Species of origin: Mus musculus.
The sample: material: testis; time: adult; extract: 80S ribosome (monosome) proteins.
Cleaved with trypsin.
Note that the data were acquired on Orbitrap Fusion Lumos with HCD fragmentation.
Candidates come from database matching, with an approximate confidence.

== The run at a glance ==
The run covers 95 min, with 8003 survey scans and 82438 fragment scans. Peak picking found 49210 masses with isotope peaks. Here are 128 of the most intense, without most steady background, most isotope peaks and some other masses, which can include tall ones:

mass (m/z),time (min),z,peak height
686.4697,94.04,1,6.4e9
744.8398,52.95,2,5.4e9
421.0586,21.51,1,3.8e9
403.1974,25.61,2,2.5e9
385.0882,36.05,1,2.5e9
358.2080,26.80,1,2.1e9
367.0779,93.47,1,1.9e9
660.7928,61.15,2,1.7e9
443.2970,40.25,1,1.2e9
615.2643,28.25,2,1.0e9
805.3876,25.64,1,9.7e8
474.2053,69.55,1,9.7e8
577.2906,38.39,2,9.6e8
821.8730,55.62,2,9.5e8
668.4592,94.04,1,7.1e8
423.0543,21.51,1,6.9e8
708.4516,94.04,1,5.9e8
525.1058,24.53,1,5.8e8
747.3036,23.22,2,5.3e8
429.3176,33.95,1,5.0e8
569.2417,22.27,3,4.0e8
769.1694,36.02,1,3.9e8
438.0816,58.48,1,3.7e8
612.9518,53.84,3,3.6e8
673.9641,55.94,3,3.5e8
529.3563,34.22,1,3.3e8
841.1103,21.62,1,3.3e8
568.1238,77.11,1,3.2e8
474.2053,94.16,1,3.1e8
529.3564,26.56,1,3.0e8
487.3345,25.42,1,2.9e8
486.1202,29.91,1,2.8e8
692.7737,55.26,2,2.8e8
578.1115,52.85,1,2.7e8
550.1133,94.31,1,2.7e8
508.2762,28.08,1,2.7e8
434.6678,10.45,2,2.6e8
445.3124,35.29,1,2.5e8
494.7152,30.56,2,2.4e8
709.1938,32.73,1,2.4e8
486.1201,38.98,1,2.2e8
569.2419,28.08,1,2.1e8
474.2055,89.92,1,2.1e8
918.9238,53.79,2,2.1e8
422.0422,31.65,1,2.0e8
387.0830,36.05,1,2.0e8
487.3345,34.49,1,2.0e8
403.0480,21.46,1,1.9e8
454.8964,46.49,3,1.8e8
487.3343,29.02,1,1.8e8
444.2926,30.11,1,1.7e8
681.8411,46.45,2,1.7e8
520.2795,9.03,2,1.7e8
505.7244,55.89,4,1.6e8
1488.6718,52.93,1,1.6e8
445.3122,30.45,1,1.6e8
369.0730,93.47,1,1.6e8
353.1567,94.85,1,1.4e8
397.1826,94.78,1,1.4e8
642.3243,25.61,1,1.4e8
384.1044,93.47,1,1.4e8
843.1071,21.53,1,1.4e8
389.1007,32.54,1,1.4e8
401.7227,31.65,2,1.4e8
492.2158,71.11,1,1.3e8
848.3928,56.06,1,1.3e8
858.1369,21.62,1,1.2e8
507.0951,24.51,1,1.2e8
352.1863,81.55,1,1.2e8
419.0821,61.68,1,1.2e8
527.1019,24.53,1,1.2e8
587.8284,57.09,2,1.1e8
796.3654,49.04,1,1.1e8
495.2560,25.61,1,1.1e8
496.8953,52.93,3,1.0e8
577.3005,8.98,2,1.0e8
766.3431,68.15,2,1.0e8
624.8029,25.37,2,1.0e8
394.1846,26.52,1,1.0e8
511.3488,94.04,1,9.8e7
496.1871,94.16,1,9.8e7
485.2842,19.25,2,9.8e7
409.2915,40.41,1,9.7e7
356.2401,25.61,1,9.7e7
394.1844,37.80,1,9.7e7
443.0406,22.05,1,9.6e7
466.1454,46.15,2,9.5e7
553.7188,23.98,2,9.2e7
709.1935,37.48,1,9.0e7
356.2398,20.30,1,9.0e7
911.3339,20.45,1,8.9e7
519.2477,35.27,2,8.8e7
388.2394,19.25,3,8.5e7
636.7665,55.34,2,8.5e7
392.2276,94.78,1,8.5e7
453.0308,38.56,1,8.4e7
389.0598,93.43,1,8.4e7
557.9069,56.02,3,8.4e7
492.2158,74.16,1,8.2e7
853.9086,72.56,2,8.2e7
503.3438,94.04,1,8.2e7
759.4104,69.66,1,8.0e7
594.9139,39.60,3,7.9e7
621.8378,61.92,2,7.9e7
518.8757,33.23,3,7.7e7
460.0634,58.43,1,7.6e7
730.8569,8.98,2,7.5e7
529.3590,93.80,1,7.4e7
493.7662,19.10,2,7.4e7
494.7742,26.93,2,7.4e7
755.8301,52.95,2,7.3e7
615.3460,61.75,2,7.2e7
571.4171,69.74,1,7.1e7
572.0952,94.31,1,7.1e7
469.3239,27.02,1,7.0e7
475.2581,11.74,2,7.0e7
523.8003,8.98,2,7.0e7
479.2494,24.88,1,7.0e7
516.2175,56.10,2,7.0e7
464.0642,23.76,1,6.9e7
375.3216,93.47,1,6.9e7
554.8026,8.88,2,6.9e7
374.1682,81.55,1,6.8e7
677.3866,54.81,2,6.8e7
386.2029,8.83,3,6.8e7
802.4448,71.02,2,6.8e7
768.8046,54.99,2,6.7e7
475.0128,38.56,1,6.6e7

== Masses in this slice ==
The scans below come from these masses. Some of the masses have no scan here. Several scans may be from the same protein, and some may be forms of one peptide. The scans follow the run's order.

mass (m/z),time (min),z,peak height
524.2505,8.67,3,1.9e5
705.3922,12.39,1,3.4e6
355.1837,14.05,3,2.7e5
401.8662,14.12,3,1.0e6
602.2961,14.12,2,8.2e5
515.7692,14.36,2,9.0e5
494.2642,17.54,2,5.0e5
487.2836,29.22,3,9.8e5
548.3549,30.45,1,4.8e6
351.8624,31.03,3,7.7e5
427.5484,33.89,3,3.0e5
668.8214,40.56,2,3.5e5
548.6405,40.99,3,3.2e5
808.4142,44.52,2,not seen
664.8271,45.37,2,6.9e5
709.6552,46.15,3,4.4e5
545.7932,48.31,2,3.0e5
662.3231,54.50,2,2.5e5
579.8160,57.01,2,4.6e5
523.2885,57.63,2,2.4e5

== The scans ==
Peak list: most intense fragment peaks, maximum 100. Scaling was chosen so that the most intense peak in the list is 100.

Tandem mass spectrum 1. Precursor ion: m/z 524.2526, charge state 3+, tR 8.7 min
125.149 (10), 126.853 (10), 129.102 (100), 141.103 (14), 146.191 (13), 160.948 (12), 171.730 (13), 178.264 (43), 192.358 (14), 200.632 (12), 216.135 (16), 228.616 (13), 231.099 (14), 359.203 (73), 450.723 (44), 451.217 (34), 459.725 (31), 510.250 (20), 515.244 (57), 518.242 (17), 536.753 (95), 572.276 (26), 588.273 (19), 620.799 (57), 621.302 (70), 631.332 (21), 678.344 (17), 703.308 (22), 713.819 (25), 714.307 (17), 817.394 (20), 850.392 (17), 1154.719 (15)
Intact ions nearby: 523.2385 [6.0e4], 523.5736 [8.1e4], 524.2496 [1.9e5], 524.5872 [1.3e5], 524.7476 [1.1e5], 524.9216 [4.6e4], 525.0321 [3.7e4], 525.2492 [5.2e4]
Suggested sequence: DSKPAPGSKDNDPSR (near certain, 99%)
Protein: Succinyl-CoA:3-ketoacid coenzyme A transferase 2A, mitochondrial (Oxct2a, Q9JJN4) (or a close relative)
Annotation:
  228.616 y4-H2O++
  359.203 y3
  459.725 y8++
  518.242 prec-H2O+++
  536.753 y10++
  572.276 y11++
  588.273 y5
  620.799 y12++
  621.302 y12++ isotope
  703.308 y6

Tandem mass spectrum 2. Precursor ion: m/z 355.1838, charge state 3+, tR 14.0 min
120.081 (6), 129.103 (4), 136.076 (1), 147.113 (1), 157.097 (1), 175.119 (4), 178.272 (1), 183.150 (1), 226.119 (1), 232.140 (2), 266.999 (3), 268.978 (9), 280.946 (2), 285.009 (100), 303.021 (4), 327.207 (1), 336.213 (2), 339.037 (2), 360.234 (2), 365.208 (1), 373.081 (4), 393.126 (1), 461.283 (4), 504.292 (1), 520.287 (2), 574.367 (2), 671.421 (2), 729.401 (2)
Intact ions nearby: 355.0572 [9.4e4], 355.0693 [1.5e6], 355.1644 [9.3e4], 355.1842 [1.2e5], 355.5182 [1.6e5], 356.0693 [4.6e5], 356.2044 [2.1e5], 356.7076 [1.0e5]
Suggested sequence: C[+57.0215]TMPLTGKR (very likely, 90%)
Protein: Succinyl-CoA:3-ketoacid coenzyme A transferase 2A, mitochondrial (Oxct2a, Q9JJN4) (or a close relative)
Annotation:
  175.119 y1
  327.207 y6-H2O++
  336.213 y6++
  360.234 y3
  393.126 b3
  461.283 y4
  574.367 y5
  671.421 y6

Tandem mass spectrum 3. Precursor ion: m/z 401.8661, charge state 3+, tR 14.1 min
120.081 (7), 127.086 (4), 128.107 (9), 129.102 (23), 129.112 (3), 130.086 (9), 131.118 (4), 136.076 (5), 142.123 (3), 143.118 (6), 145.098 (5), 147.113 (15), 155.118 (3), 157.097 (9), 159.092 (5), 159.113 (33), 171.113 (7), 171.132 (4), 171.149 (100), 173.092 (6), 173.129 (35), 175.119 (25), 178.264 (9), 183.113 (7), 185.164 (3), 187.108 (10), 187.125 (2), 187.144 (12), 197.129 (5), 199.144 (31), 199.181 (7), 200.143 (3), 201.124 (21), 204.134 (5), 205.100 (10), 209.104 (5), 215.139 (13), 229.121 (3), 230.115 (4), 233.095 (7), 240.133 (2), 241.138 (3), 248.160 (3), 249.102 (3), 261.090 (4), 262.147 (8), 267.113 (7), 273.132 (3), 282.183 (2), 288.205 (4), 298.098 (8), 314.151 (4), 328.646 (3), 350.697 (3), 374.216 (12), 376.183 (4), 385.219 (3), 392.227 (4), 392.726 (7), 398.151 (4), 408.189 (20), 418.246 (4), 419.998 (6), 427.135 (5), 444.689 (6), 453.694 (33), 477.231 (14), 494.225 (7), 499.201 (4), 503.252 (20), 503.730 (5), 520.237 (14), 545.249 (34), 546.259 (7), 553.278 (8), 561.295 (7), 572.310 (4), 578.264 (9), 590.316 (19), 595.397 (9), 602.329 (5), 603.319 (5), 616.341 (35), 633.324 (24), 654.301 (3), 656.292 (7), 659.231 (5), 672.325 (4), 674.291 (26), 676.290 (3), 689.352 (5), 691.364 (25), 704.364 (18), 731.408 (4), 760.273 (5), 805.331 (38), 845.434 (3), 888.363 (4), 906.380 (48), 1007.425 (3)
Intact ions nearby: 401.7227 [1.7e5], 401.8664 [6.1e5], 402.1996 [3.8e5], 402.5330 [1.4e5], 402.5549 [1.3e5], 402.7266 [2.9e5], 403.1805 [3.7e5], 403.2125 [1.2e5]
Suggested sequence: VVVTMEHC[+57.0215]TK (near certain, 99%)
Protein: Succinyl-CoA:3-ketoacid coenzyme A transferase 2A, mitochondrial (Oxct2a, Q9JJN4) (or a close relative)
Annotation:
  129.102 y1-H2O
  130.086 y1-NH3
  147.113 y1
  171.149 a2
  199.144 b2
  248.160 y2
  273.132 y4++
  328.646 y5-H2O++
  398.151 internal MEH
  408.189 y3
  427.135 internal EHC[+57.0215]
  444.689 y7-H2O++
  453.694 y7++
  494.225 y8-H2O++
  520.237 b9-H2O++
  545.249 y4
  674.291 y5
  805.331 y6
  888.363 y7-H2O
  906.380 y7

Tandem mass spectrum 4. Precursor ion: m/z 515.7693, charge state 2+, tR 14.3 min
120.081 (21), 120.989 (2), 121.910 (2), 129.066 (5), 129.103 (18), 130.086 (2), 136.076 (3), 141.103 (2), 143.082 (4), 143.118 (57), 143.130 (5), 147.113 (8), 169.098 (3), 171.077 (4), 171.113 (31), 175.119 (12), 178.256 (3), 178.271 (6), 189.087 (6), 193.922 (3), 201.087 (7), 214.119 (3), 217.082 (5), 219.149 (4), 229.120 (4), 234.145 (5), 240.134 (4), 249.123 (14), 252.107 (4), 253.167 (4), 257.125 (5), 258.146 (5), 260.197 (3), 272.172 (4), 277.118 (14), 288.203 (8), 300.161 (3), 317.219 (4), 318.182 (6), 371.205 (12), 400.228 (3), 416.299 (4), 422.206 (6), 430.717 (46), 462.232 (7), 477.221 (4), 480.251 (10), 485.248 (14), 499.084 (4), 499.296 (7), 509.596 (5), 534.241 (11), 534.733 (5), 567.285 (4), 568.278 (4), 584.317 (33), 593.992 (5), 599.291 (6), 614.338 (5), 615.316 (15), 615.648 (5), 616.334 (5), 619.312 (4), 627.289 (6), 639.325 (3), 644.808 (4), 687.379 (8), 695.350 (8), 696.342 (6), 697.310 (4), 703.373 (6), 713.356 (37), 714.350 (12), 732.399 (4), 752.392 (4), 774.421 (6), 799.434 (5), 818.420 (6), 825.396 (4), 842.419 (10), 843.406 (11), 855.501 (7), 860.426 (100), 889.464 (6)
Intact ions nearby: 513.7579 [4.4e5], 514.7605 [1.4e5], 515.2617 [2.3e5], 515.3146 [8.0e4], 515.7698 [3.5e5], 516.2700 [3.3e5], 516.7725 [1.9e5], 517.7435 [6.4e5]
Suggested sequence: AVFEVNHSK (near certain, 99%)
Protein: Succinyl-CoA:3-ketoacid coenzyme A transferase 2A, mitochondrial (Oxct2a, Q9JJN4) (or a close relative)
Annotation:
  120.081 F immonium
  129.103 y1-H2O
  130.086 y1-NH3
  143.118 a2
  147.113 y1
  171.113 b2
  214.119 internal VN
  229.120 internal EV
  234.145 y2
  249.123 internal FE-CO
  252.107 internal NH
  277.118 internal FE
  318.182 b3
  371.205 y3
  422.206 y7-NH3++
  430.717 y7++
  480.251 y8++
  485.248 y4
  567.285 y5-NH3
  584.317 y5
  695.350 y6-H2O
  696.342 y6-NH3
  713.356 y6
  842.419 y7-H2O
  843.406 y7-NH3
  860.426 y7

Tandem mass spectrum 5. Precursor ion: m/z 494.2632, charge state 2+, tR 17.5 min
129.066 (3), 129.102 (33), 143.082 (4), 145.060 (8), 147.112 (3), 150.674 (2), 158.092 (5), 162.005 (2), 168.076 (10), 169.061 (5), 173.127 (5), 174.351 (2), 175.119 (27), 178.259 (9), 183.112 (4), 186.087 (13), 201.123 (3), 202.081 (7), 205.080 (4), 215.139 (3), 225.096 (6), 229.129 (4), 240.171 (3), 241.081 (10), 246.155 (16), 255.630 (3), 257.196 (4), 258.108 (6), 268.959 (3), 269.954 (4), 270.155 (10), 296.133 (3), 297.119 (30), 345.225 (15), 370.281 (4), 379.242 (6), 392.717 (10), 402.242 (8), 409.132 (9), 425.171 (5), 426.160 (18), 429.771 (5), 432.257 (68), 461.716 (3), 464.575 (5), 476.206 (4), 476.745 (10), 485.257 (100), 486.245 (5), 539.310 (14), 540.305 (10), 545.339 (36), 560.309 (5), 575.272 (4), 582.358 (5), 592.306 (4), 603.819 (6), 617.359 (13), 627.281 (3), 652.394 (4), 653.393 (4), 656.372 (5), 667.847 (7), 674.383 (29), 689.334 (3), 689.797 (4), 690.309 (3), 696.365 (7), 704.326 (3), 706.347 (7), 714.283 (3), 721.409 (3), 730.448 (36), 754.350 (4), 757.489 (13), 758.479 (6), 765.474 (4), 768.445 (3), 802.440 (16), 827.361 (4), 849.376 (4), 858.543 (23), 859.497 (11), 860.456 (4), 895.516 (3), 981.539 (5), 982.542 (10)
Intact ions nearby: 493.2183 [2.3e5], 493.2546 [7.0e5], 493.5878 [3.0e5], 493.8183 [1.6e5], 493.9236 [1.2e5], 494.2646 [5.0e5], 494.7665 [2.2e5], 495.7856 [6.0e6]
Suggested sequence: QGQELSVAR (near certain, 99%)
Protein: UBX domain-containing protein 1 (Ubxn1, Q922Y1)
Annotation:
  158.092 a2
  168.076 b2-H2O
  169.061 b2-NH3
  173.127 internal LS-CO
  175.119 y1
  183.112 internal LS-H2O
  186.087 b2
  201.123 internal LS
  229.129 y2-NH3
  246.155 y2
  258.108 internal QE
  296.133 b3-H2O
  297.119 b3-NH3
  345.225 y3
  392.717 y7-H2O++
  426.160 b4-NH3
  432.257 y4
  485.257 prec-H2O++
  545.339 y5
  656.372 y6-H2O
  674.383 y6
  802.440 y7

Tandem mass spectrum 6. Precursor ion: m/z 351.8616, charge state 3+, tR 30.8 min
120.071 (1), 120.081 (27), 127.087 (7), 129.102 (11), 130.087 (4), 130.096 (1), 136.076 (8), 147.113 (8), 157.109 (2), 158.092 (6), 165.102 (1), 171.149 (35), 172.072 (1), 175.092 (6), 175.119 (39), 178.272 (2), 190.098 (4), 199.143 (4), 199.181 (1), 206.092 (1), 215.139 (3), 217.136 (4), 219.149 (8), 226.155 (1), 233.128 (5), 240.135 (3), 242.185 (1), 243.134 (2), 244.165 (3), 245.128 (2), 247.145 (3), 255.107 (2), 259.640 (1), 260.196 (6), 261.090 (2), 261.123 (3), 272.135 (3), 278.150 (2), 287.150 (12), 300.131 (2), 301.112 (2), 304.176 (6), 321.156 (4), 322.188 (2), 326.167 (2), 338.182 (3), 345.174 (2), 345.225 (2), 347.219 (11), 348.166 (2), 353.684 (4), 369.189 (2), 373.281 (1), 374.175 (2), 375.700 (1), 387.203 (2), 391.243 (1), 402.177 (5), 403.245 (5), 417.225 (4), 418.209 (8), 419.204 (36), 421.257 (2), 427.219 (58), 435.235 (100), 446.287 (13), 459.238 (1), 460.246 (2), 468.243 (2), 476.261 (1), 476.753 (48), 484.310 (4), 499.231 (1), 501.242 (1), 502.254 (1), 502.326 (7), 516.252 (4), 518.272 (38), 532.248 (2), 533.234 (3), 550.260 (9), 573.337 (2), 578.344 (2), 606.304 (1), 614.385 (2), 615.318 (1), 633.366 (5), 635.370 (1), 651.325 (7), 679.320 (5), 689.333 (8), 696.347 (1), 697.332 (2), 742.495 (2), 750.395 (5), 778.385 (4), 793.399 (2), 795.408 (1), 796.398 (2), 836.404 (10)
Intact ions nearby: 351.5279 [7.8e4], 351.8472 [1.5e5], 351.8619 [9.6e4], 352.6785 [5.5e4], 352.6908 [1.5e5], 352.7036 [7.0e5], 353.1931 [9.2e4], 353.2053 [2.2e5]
Suggested sequence: DRFVEFLK (very likely, 95%)
Protein: Importin subunit alpha-7 (Kpna6, O35345)
Annotation:
  120.081 F immonium
  129.102 y1-H2O
  130.087 y1-NH3
  147.113 y1
  242.185 y2-H2O
  255.107 b2-NH3
  259.640 b4++
  260.196 y2
  272.135 b2
  402.177 b3-NH3
  419.204 b3
  501.242 b4-NH3
  518.272 b4
  635.370 y5

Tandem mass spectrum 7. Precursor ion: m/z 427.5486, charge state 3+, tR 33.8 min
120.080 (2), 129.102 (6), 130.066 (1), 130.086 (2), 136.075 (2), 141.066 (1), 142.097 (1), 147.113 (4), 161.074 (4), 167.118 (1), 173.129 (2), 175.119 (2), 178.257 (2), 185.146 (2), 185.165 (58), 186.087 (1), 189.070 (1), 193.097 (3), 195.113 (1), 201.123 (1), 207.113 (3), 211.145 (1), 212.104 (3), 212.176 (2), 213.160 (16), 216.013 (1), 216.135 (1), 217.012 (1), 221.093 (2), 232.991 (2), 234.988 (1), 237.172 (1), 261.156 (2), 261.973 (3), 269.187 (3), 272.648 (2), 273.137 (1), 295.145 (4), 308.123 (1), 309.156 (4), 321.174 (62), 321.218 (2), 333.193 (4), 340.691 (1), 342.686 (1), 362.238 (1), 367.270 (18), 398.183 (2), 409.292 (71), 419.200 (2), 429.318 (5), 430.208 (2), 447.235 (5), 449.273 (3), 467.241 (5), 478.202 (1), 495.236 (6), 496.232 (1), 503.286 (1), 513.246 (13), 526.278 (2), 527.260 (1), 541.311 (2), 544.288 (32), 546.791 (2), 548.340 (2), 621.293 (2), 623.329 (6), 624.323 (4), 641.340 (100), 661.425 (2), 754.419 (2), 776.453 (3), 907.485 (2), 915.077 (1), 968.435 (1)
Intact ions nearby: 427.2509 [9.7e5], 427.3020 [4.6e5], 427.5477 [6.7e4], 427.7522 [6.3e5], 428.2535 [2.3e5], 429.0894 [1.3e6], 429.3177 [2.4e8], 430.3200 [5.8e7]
Suggested sequence: GMGGAMDLVSSKK (very likely, 90%)
Protein: Succinyl-CoA:3-ketoacid coenzyme A transferase 2A, mitochondrial (Oxct2a, Q9JJN4) (or a close relative)
Annotation:
  129.102 y1-H2O
  130.086 y1-NH3
  147.113 y1
  161.074 a2
  189.070 b2
  216.135 y4-H2O++
  362.238 y3
  449.273 y4
  546.791 y11++
  548.340 y5
  661.425 y6
  776.453 y7
  907.485 y8

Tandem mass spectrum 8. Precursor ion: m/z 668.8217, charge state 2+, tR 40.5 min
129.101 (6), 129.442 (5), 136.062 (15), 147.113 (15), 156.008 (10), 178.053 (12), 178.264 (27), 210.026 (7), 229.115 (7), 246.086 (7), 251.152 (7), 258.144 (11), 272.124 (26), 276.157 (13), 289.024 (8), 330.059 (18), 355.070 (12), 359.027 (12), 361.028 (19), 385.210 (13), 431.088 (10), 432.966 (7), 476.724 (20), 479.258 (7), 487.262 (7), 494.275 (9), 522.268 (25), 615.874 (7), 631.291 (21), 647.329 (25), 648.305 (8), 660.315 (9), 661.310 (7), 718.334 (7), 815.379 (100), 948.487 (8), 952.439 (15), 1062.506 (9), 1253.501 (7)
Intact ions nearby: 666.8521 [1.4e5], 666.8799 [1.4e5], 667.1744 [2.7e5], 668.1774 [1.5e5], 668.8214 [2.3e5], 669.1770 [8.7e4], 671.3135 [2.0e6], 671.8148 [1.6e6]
Suggested sequence: [+43.0058]-DLLHPSPEEEK (very likely, 90%)
Protein: Small ribosomal subunit protein eS27 (Rps27, Q6ZWU9)
Annotation:
  129.101 y1-H2O
  147.113 y1
  251.152 internal LH
  258.144 y2-H2O
  272.124 b2
  276.157 y2
  385.210 b3
  476.724 y8++
  494.275 a4
  522.268 b4
  631.291 y5
  660.315 prec-NH3++
  718.334 y6
  815.379 y7
  952.439 y8

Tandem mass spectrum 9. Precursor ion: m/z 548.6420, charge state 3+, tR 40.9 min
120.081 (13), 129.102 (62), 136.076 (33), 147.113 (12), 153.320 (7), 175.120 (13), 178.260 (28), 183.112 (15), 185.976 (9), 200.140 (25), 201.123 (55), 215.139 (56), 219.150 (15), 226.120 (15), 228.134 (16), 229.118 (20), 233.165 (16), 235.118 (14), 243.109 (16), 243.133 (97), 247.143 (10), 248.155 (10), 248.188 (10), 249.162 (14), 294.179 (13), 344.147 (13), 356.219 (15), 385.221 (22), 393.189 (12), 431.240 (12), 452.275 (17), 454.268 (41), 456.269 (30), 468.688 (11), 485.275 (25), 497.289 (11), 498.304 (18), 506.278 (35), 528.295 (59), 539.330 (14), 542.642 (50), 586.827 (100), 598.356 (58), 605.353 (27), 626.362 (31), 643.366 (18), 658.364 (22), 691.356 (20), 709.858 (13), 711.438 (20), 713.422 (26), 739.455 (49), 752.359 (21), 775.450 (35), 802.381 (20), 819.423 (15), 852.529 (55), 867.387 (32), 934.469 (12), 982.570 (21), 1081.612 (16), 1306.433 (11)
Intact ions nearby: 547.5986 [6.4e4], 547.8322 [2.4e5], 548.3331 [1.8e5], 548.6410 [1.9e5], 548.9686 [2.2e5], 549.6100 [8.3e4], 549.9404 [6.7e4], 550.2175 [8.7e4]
Suggested sequence: ETKLPGDKGLVLMSR (near certain, 99%)
Protein: Calnexin (Canx, P35564)
Annotation:
  175.120 y1
  393.189 y3
  452.275 y8++
  454.268 b4-H2O
  506.278 y4
  542.642 prec-H2O+++
  586.827 y11++
  605.353 y5
  626.362 b6
  643.366 y12++
  775.450 y7
Probably co-isolated: KQVEILNQYPHFK (3+), giving y1 147.113, y2 294.179, y3 431.240, b4 485.275, y4 528.295, b5 598.356, y5 691.356, b6 711.438

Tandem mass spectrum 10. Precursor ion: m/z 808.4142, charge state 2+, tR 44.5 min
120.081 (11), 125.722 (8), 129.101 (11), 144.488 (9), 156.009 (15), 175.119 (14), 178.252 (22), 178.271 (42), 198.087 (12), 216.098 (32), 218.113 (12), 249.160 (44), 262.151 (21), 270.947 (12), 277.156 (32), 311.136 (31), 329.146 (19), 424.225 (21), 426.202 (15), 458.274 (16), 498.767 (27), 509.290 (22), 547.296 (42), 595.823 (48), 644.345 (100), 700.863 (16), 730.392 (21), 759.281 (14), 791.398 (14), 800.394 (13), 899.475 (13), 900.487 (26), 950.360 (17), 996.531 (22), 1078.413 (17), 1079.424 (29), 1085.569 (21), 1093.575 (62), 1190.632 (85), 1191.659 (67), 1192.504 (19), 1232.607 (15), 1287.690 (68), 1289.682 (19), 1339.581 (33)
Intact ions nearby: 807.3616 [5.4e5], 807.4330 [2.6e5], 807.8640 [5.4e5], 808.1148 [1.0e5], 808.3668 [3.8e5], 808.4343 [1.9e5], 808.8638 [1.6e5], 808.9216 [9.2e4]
Suggested sequence: [+42.0106]-ASQPPPPPKPWESR (near certain, 99%)
Protein: Peroxisomal membrane protein PEX13 (Pex13, Q9D0K1)
Annotation:
  175.119 y1
  198.087 internal SQ-H2O
  216.098 internal SQ
  262.151 y2
  311.136 b3-H2O
  329.146 b3
  426.202 b4
  498.767 y8++
  509.290 internal PKPW
  547.296 y9++
  595.823 y10++
  644.345 y11++
  899.475 y7
  996.531 y8
  1093.575 y9
  1190.632 y10
  1287.690 y11

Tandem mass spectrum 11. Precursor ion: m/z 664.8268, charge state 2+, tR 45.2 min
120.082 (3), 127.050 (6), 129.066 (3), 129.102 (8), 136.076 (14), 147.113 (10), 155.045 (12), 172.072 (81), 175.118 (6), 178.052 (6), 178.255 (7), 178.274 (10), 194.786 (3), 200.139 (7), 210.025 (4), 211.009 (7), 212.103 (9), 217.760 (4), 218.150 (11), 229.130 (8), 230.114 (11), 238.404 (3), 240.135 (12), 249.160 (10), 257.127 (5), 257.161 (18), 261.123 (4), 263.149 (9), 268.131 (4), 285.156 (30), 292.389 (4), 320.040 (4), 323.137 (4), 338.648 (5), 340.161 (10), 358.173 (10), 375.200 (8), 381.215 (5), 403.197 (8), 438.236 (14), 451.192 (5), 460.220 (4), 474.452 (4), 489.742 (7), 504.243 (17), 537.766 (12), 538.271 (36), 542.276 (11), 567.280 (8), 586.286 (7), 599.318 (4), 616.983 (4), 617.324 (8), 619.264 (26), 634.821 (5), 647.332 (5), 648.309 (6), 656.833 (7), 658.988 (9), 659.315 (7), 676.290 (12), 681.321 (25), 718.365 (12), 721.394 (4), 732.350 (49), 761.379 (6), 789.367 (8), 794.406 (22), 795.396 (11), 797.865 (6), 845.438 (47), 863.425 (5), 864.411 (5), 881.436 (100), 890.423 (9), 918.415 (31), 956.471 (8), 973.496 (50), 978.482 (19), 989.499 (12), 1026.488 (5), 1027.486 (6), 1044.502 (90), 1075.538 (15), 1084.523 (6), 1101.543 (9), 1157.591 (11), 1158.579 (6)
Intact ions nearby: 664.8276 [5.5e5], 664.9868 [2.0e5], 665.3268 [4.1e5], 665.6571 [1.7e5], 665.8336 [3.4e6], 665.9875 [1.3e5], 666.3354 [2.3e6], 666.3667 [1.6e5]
Suggested sequence: GNIYSLNEGYAK (near certain, 99%)
Protein: Fructose-1,6-bisphosphatase 1 (Fbp1, Q9QXD6)
Annotation:
  129.102 y1-H2O
  136.076 Y immonium
  147.113 y1
  155.045 b2-NH3
  172.072 b2
  200.139 y2-H2O
  218.150 y2
  257.161 a3
  268.131 b3-NH3
  285.156 b3
  381.215 y3
  438.236 y4
  567.280 y5
  681.321 y6
  794.406 y7
  863.425 y8-H2O
  864.411 y8-NH3
  881.436 y8
  1026.488 y9-H2O
  1027.486 y9-H2O isotope
  1044.502 y9
  1157.591 y10

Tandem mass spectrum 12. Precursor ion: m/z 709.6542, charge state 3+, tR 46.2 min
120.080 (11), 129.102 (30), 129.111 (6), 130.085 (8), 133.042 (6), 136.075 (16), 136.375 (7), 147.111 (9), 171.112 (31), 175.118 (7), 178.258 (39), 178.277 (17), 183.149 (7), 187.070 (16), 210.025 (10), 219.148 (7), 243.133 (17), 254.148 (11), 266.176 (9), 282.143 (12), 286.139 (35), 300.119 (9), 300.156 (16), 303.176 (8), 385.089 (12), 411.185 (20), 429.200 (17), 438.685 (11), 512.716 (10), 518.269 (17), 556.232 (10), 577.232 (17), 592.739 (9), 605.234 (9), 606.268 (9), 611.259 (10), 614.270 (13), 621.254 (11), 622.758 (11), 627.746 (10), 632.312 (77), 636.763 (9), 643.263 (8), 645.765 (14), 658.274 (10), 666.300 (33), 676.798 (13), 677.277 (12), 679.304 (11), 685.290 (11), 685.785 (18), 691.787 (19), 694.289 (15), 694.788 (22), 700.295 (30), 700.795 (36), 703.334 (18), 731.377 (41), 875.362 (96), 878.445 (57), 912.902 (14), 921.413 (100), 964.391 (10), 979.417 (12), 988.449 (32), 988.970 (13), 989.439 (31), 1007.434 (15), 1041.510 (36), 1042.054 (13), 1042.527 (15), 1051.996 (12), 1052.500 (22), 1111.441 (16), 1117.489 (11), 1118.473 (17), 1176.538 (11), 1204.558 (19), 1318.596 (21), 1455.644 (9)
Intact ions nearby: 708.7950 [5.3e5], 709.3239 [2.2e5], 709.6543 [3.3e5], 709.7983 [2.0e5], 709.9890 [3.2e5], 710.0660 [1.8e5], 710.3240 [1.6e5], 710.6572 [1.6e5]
Suggested sequence: LGDPDSSHNYYFVNSQQR (near certain, 99%)
Protein: Probable inactive allantoicase (Allc, Q9JHX6)
Annotation:
  120.080 F immonium
  136.075 Y immonium
  171.112 b2
  175.118 y1
  286.139 b3
  300.119 internal PDS
  303.176 y2
  518.269 y4
  632.312 y5
  731.377 y6
  878.445 y7
  912.902 b16++
  921.413 y15++
  1007.434 y17++
  1041.510 y8
  1204.558 y9
  1318.596 y10
Probably co-isolated: EGLELPEDEEEK (2+), giving y1 147.111, b2 187.070, b3 300.156, b4 429.200, y7 875.362, y8 988.449, y9 1117.489

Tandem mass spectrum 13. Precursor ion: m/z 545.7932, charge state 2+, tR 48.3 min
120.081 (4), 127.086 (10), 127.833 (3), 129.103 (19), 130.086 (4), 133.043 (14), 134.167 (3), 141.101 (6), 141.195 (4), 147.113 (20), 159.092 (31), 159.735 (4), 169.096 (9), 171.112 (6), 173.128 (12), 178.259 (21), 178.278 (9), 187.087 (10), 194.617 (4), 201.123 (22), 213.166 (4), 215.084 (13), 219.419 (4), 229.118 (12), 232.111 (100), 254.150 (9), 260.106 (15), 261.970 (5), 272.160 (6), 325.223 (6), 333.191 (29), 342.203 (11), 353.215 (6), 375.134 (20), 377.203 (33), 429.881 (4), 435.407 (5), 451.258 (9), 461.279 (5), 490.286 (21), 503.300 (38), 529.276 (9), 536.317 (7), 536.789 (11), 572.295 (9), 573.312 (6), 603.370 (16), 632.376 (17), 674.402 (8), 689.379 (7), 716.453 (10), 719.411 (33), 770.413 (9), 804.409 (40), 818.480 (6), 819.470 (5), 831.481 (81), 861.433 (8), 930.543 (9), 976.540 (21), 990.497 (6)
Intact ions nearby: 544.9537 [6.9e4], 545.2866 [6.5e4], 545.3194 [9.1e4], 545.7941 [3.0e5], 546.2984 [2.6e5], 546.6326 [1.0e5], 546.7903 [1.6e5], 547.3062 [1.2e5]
Suggested sequence: C[+57.0215]VDLIITEK (near certain, 99%)
Protein: Succinyl-CoA:3-ketoacid coenzyme A transferase 2A, mitochondrial (Oxct2a, Q9JJN4) (or a close relative)
Annotation:
  129.103 y1-H2O
  130.086 y1-NH3
  133.043 a1
  147.113 y1
  201.123 internal DL-CO
  229.118 internal DL
  232.111 a2
  260.106 b2
  342.203 internal DLI
  375.134 b3
  377.203 y3
  490.286 y4
  536.789 prec-H2O++
  603.370 y5
  716.453 y6
  831.481 y7
  930.543 y8

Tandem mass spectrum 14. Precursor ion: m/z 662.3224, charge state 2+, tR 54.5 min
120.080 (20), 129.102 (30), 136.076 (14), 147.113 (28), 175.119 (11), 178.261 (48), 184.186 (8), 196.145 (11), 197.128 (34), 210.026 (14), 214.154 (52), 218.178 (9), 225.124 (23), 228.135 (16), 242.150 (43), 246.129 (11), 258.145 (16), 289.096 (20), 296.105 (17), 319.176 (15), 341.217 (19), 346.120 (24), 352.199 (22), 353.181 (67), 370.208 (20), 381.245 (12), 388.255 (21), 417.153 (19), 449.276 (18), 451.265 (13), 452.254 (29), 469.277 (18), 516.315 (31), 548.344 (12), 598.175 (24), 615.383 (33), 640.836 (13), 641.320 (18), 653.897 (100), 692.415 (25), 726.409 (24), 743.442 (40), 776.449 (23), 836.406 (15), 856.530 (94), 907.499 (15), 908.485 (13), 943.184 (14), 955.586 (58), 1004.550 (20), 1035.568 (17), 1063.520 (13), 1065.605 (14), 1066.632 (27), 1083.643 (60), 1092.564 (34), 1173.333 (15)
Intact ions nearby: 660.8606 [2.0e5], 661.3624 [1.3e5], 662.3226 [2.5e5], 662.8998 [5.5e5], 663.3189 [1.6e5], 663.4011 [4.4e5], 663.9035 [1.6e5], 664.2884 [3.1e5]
Suggested sequence: [+43.0058]-GMGGAMDLVSSKK (toss-up, 40%)
Protein: Succinyl-CoA:3-ketoacid coenzyme A transferase 2A, mitochondrial (Oxct2a, Q9JJN4) (or a close relative), if the peptide is right
Annotation:
  129.102 y1-H2O
  147.113 y1
  289.096 b3
  346.120 b4
  417.153 b5
  449.276 y4
  548.344 y5
  776.449 y7
  907.499 y8
  1035.568 y10
  1092.564 y11

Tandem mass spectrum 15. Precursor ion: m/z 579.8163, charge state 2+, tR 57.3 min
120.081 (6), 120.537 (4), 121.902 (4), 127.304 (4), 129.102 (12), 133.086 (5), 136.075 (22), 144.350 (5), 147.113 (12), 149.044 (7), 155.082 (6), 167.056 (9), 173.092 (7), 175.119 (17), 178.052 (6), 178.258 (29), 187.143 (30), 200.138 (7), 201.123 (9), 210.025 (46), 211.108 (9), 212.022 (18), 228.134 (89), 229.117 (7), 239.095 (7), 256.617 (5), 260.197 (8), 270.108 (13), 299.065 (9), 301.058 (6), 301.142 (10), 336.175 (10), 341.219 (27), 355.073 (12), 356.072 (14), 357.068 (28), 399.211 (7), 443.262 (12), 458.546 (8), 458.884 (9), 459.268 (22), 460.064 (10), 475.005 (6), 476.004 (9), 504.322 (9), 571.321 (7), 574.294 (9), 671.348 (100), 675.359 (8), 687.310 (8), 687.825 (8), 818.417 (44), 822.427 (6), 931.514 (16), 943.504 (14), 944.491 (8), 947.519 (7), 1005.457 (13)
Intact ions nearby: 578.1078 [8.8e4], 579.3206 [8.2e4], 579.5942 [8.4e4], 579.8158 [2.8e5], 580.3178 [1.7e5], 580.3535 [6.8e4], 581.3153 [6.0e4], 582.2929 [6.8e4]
Suggested sequence: LNIFPDGGVAR (near certain, 99%)
Protein: Probable inactive allantoicase (Allc, Q9JHX6)
Annotation:
  120.081 F immonium
  175.119 y1
  200.138 a2
  211.108 b2-NH3
  228.134 b2
  270.108 internal PDG
  336.175 y7++
  341.219 b3
  459.268 y5
  574.294 y6
  671.348 y7
  818.417 y8

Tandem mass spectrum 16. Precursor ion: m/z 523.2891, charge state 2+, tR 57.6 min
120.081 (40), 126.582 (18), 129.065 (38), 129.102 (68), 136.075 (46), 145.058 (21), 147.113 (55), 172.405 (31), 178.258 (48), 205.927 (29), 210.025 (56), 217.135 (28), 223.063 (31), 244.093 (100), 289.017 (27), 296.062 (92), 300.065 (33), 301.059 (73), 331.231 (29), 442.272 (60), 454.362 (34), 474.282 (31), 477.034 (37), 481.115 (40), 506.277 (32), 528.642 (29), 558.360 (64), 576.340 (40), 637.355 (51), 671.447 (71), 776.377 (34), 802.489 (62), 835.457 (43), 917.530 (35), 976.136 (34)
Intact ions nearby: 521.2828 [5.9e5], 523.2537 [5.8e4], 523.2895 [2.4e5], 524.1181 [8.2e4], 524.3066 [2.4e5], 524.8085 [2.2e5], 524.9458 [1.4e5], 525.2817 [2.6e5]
Suggested sequence: AGDMLNLALK (near certain, 99%)
Protein: Peroxisomal membrane protein PEX13 (Pex13, Q9D0K1)
Annotation:
  129.065 b2
  129.102 y1-H2O
  147.113 y1
  244.093 b3
  331.231 y3
  558.360 y5
  671.447 y6
  802.489 y7
  917.530 y8

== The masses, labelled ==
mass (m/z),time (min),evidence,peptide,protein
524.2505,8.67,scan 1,DSKPAPGSKDNDPSR,Oxct2a (or a close relative)
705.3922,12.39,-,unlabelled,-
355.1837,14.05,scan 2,C[+57.0215]TMPLTGKR,Oxct2a (or a close relative)
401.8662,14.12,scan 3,VVVTMEHC[+57.0215]TK,Oxct2a (or a close relative)
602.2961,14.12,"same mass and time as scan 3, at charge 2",VVVTMEHC[+57.0215]TK,Oxct2a (or a close relative)
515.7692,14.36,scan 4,AVFEVNHSK,Oxct2a (or a close relative)
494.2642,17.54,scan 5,QGQELSVAR,Ubxn1
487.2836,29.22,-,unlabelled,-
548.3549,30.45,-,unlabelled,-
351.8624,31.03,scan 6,DRFVEFLK,Kpna6
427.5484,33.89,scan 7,GMGGAMDLVSSKK,Oxct2a (or a close relative)
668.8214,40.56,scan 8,[+43.0058]-DLLHPSPEEEK,Rps27
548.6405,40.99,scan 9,ETKLPGDKGLVLMSR,Canx
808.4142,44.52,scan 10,[+42.0106]-ASQPPPPPKPWESR,Pex13
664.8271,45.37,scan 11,GNIYSLNEGYAK,Fbp1
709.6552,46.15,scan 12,LGDPDSSHNYYFVNSQQR,Allc
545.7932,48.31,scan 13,C[+57.0215]VDLIITEK,Oxct2a (or a close relative)
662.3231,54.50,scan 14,[+43.0058]-GMGGAMDLVSSKK (only a guess),"Oxct2a (or a close relative), if the peptide is right"
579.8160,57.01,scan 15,LNIFPDGGVAR,Allc
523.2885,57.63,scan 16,AGDMLNLALK,Pex13

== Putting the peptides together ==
- Scans 1, 2, 3, 4, 7 and 13: 6 peptides of Succinyl-CoA:3-ketoacid coenzyme A transferase 2A, mitochondrial (Oxct2a, Q9JJN4). These scans cover residues 286-300, 420-432, 435-444 and 454-480 of its 520 residues. Each could also come from a close relative. Scan 14 may belong here too.
- Scans 10 and 16: 2 peptides of Peroxisomal membrane protein PEX13 (Pex13, Q9D0K1). These scans cover residues 2-15 and 297-306 of its 405 residues.
- Scans 12 and 15: 2 peptides of Probable inactive allantoicase (Allc, Q9JHX6). These scans cover residues 163-180 and 186-196 of its 414 residues.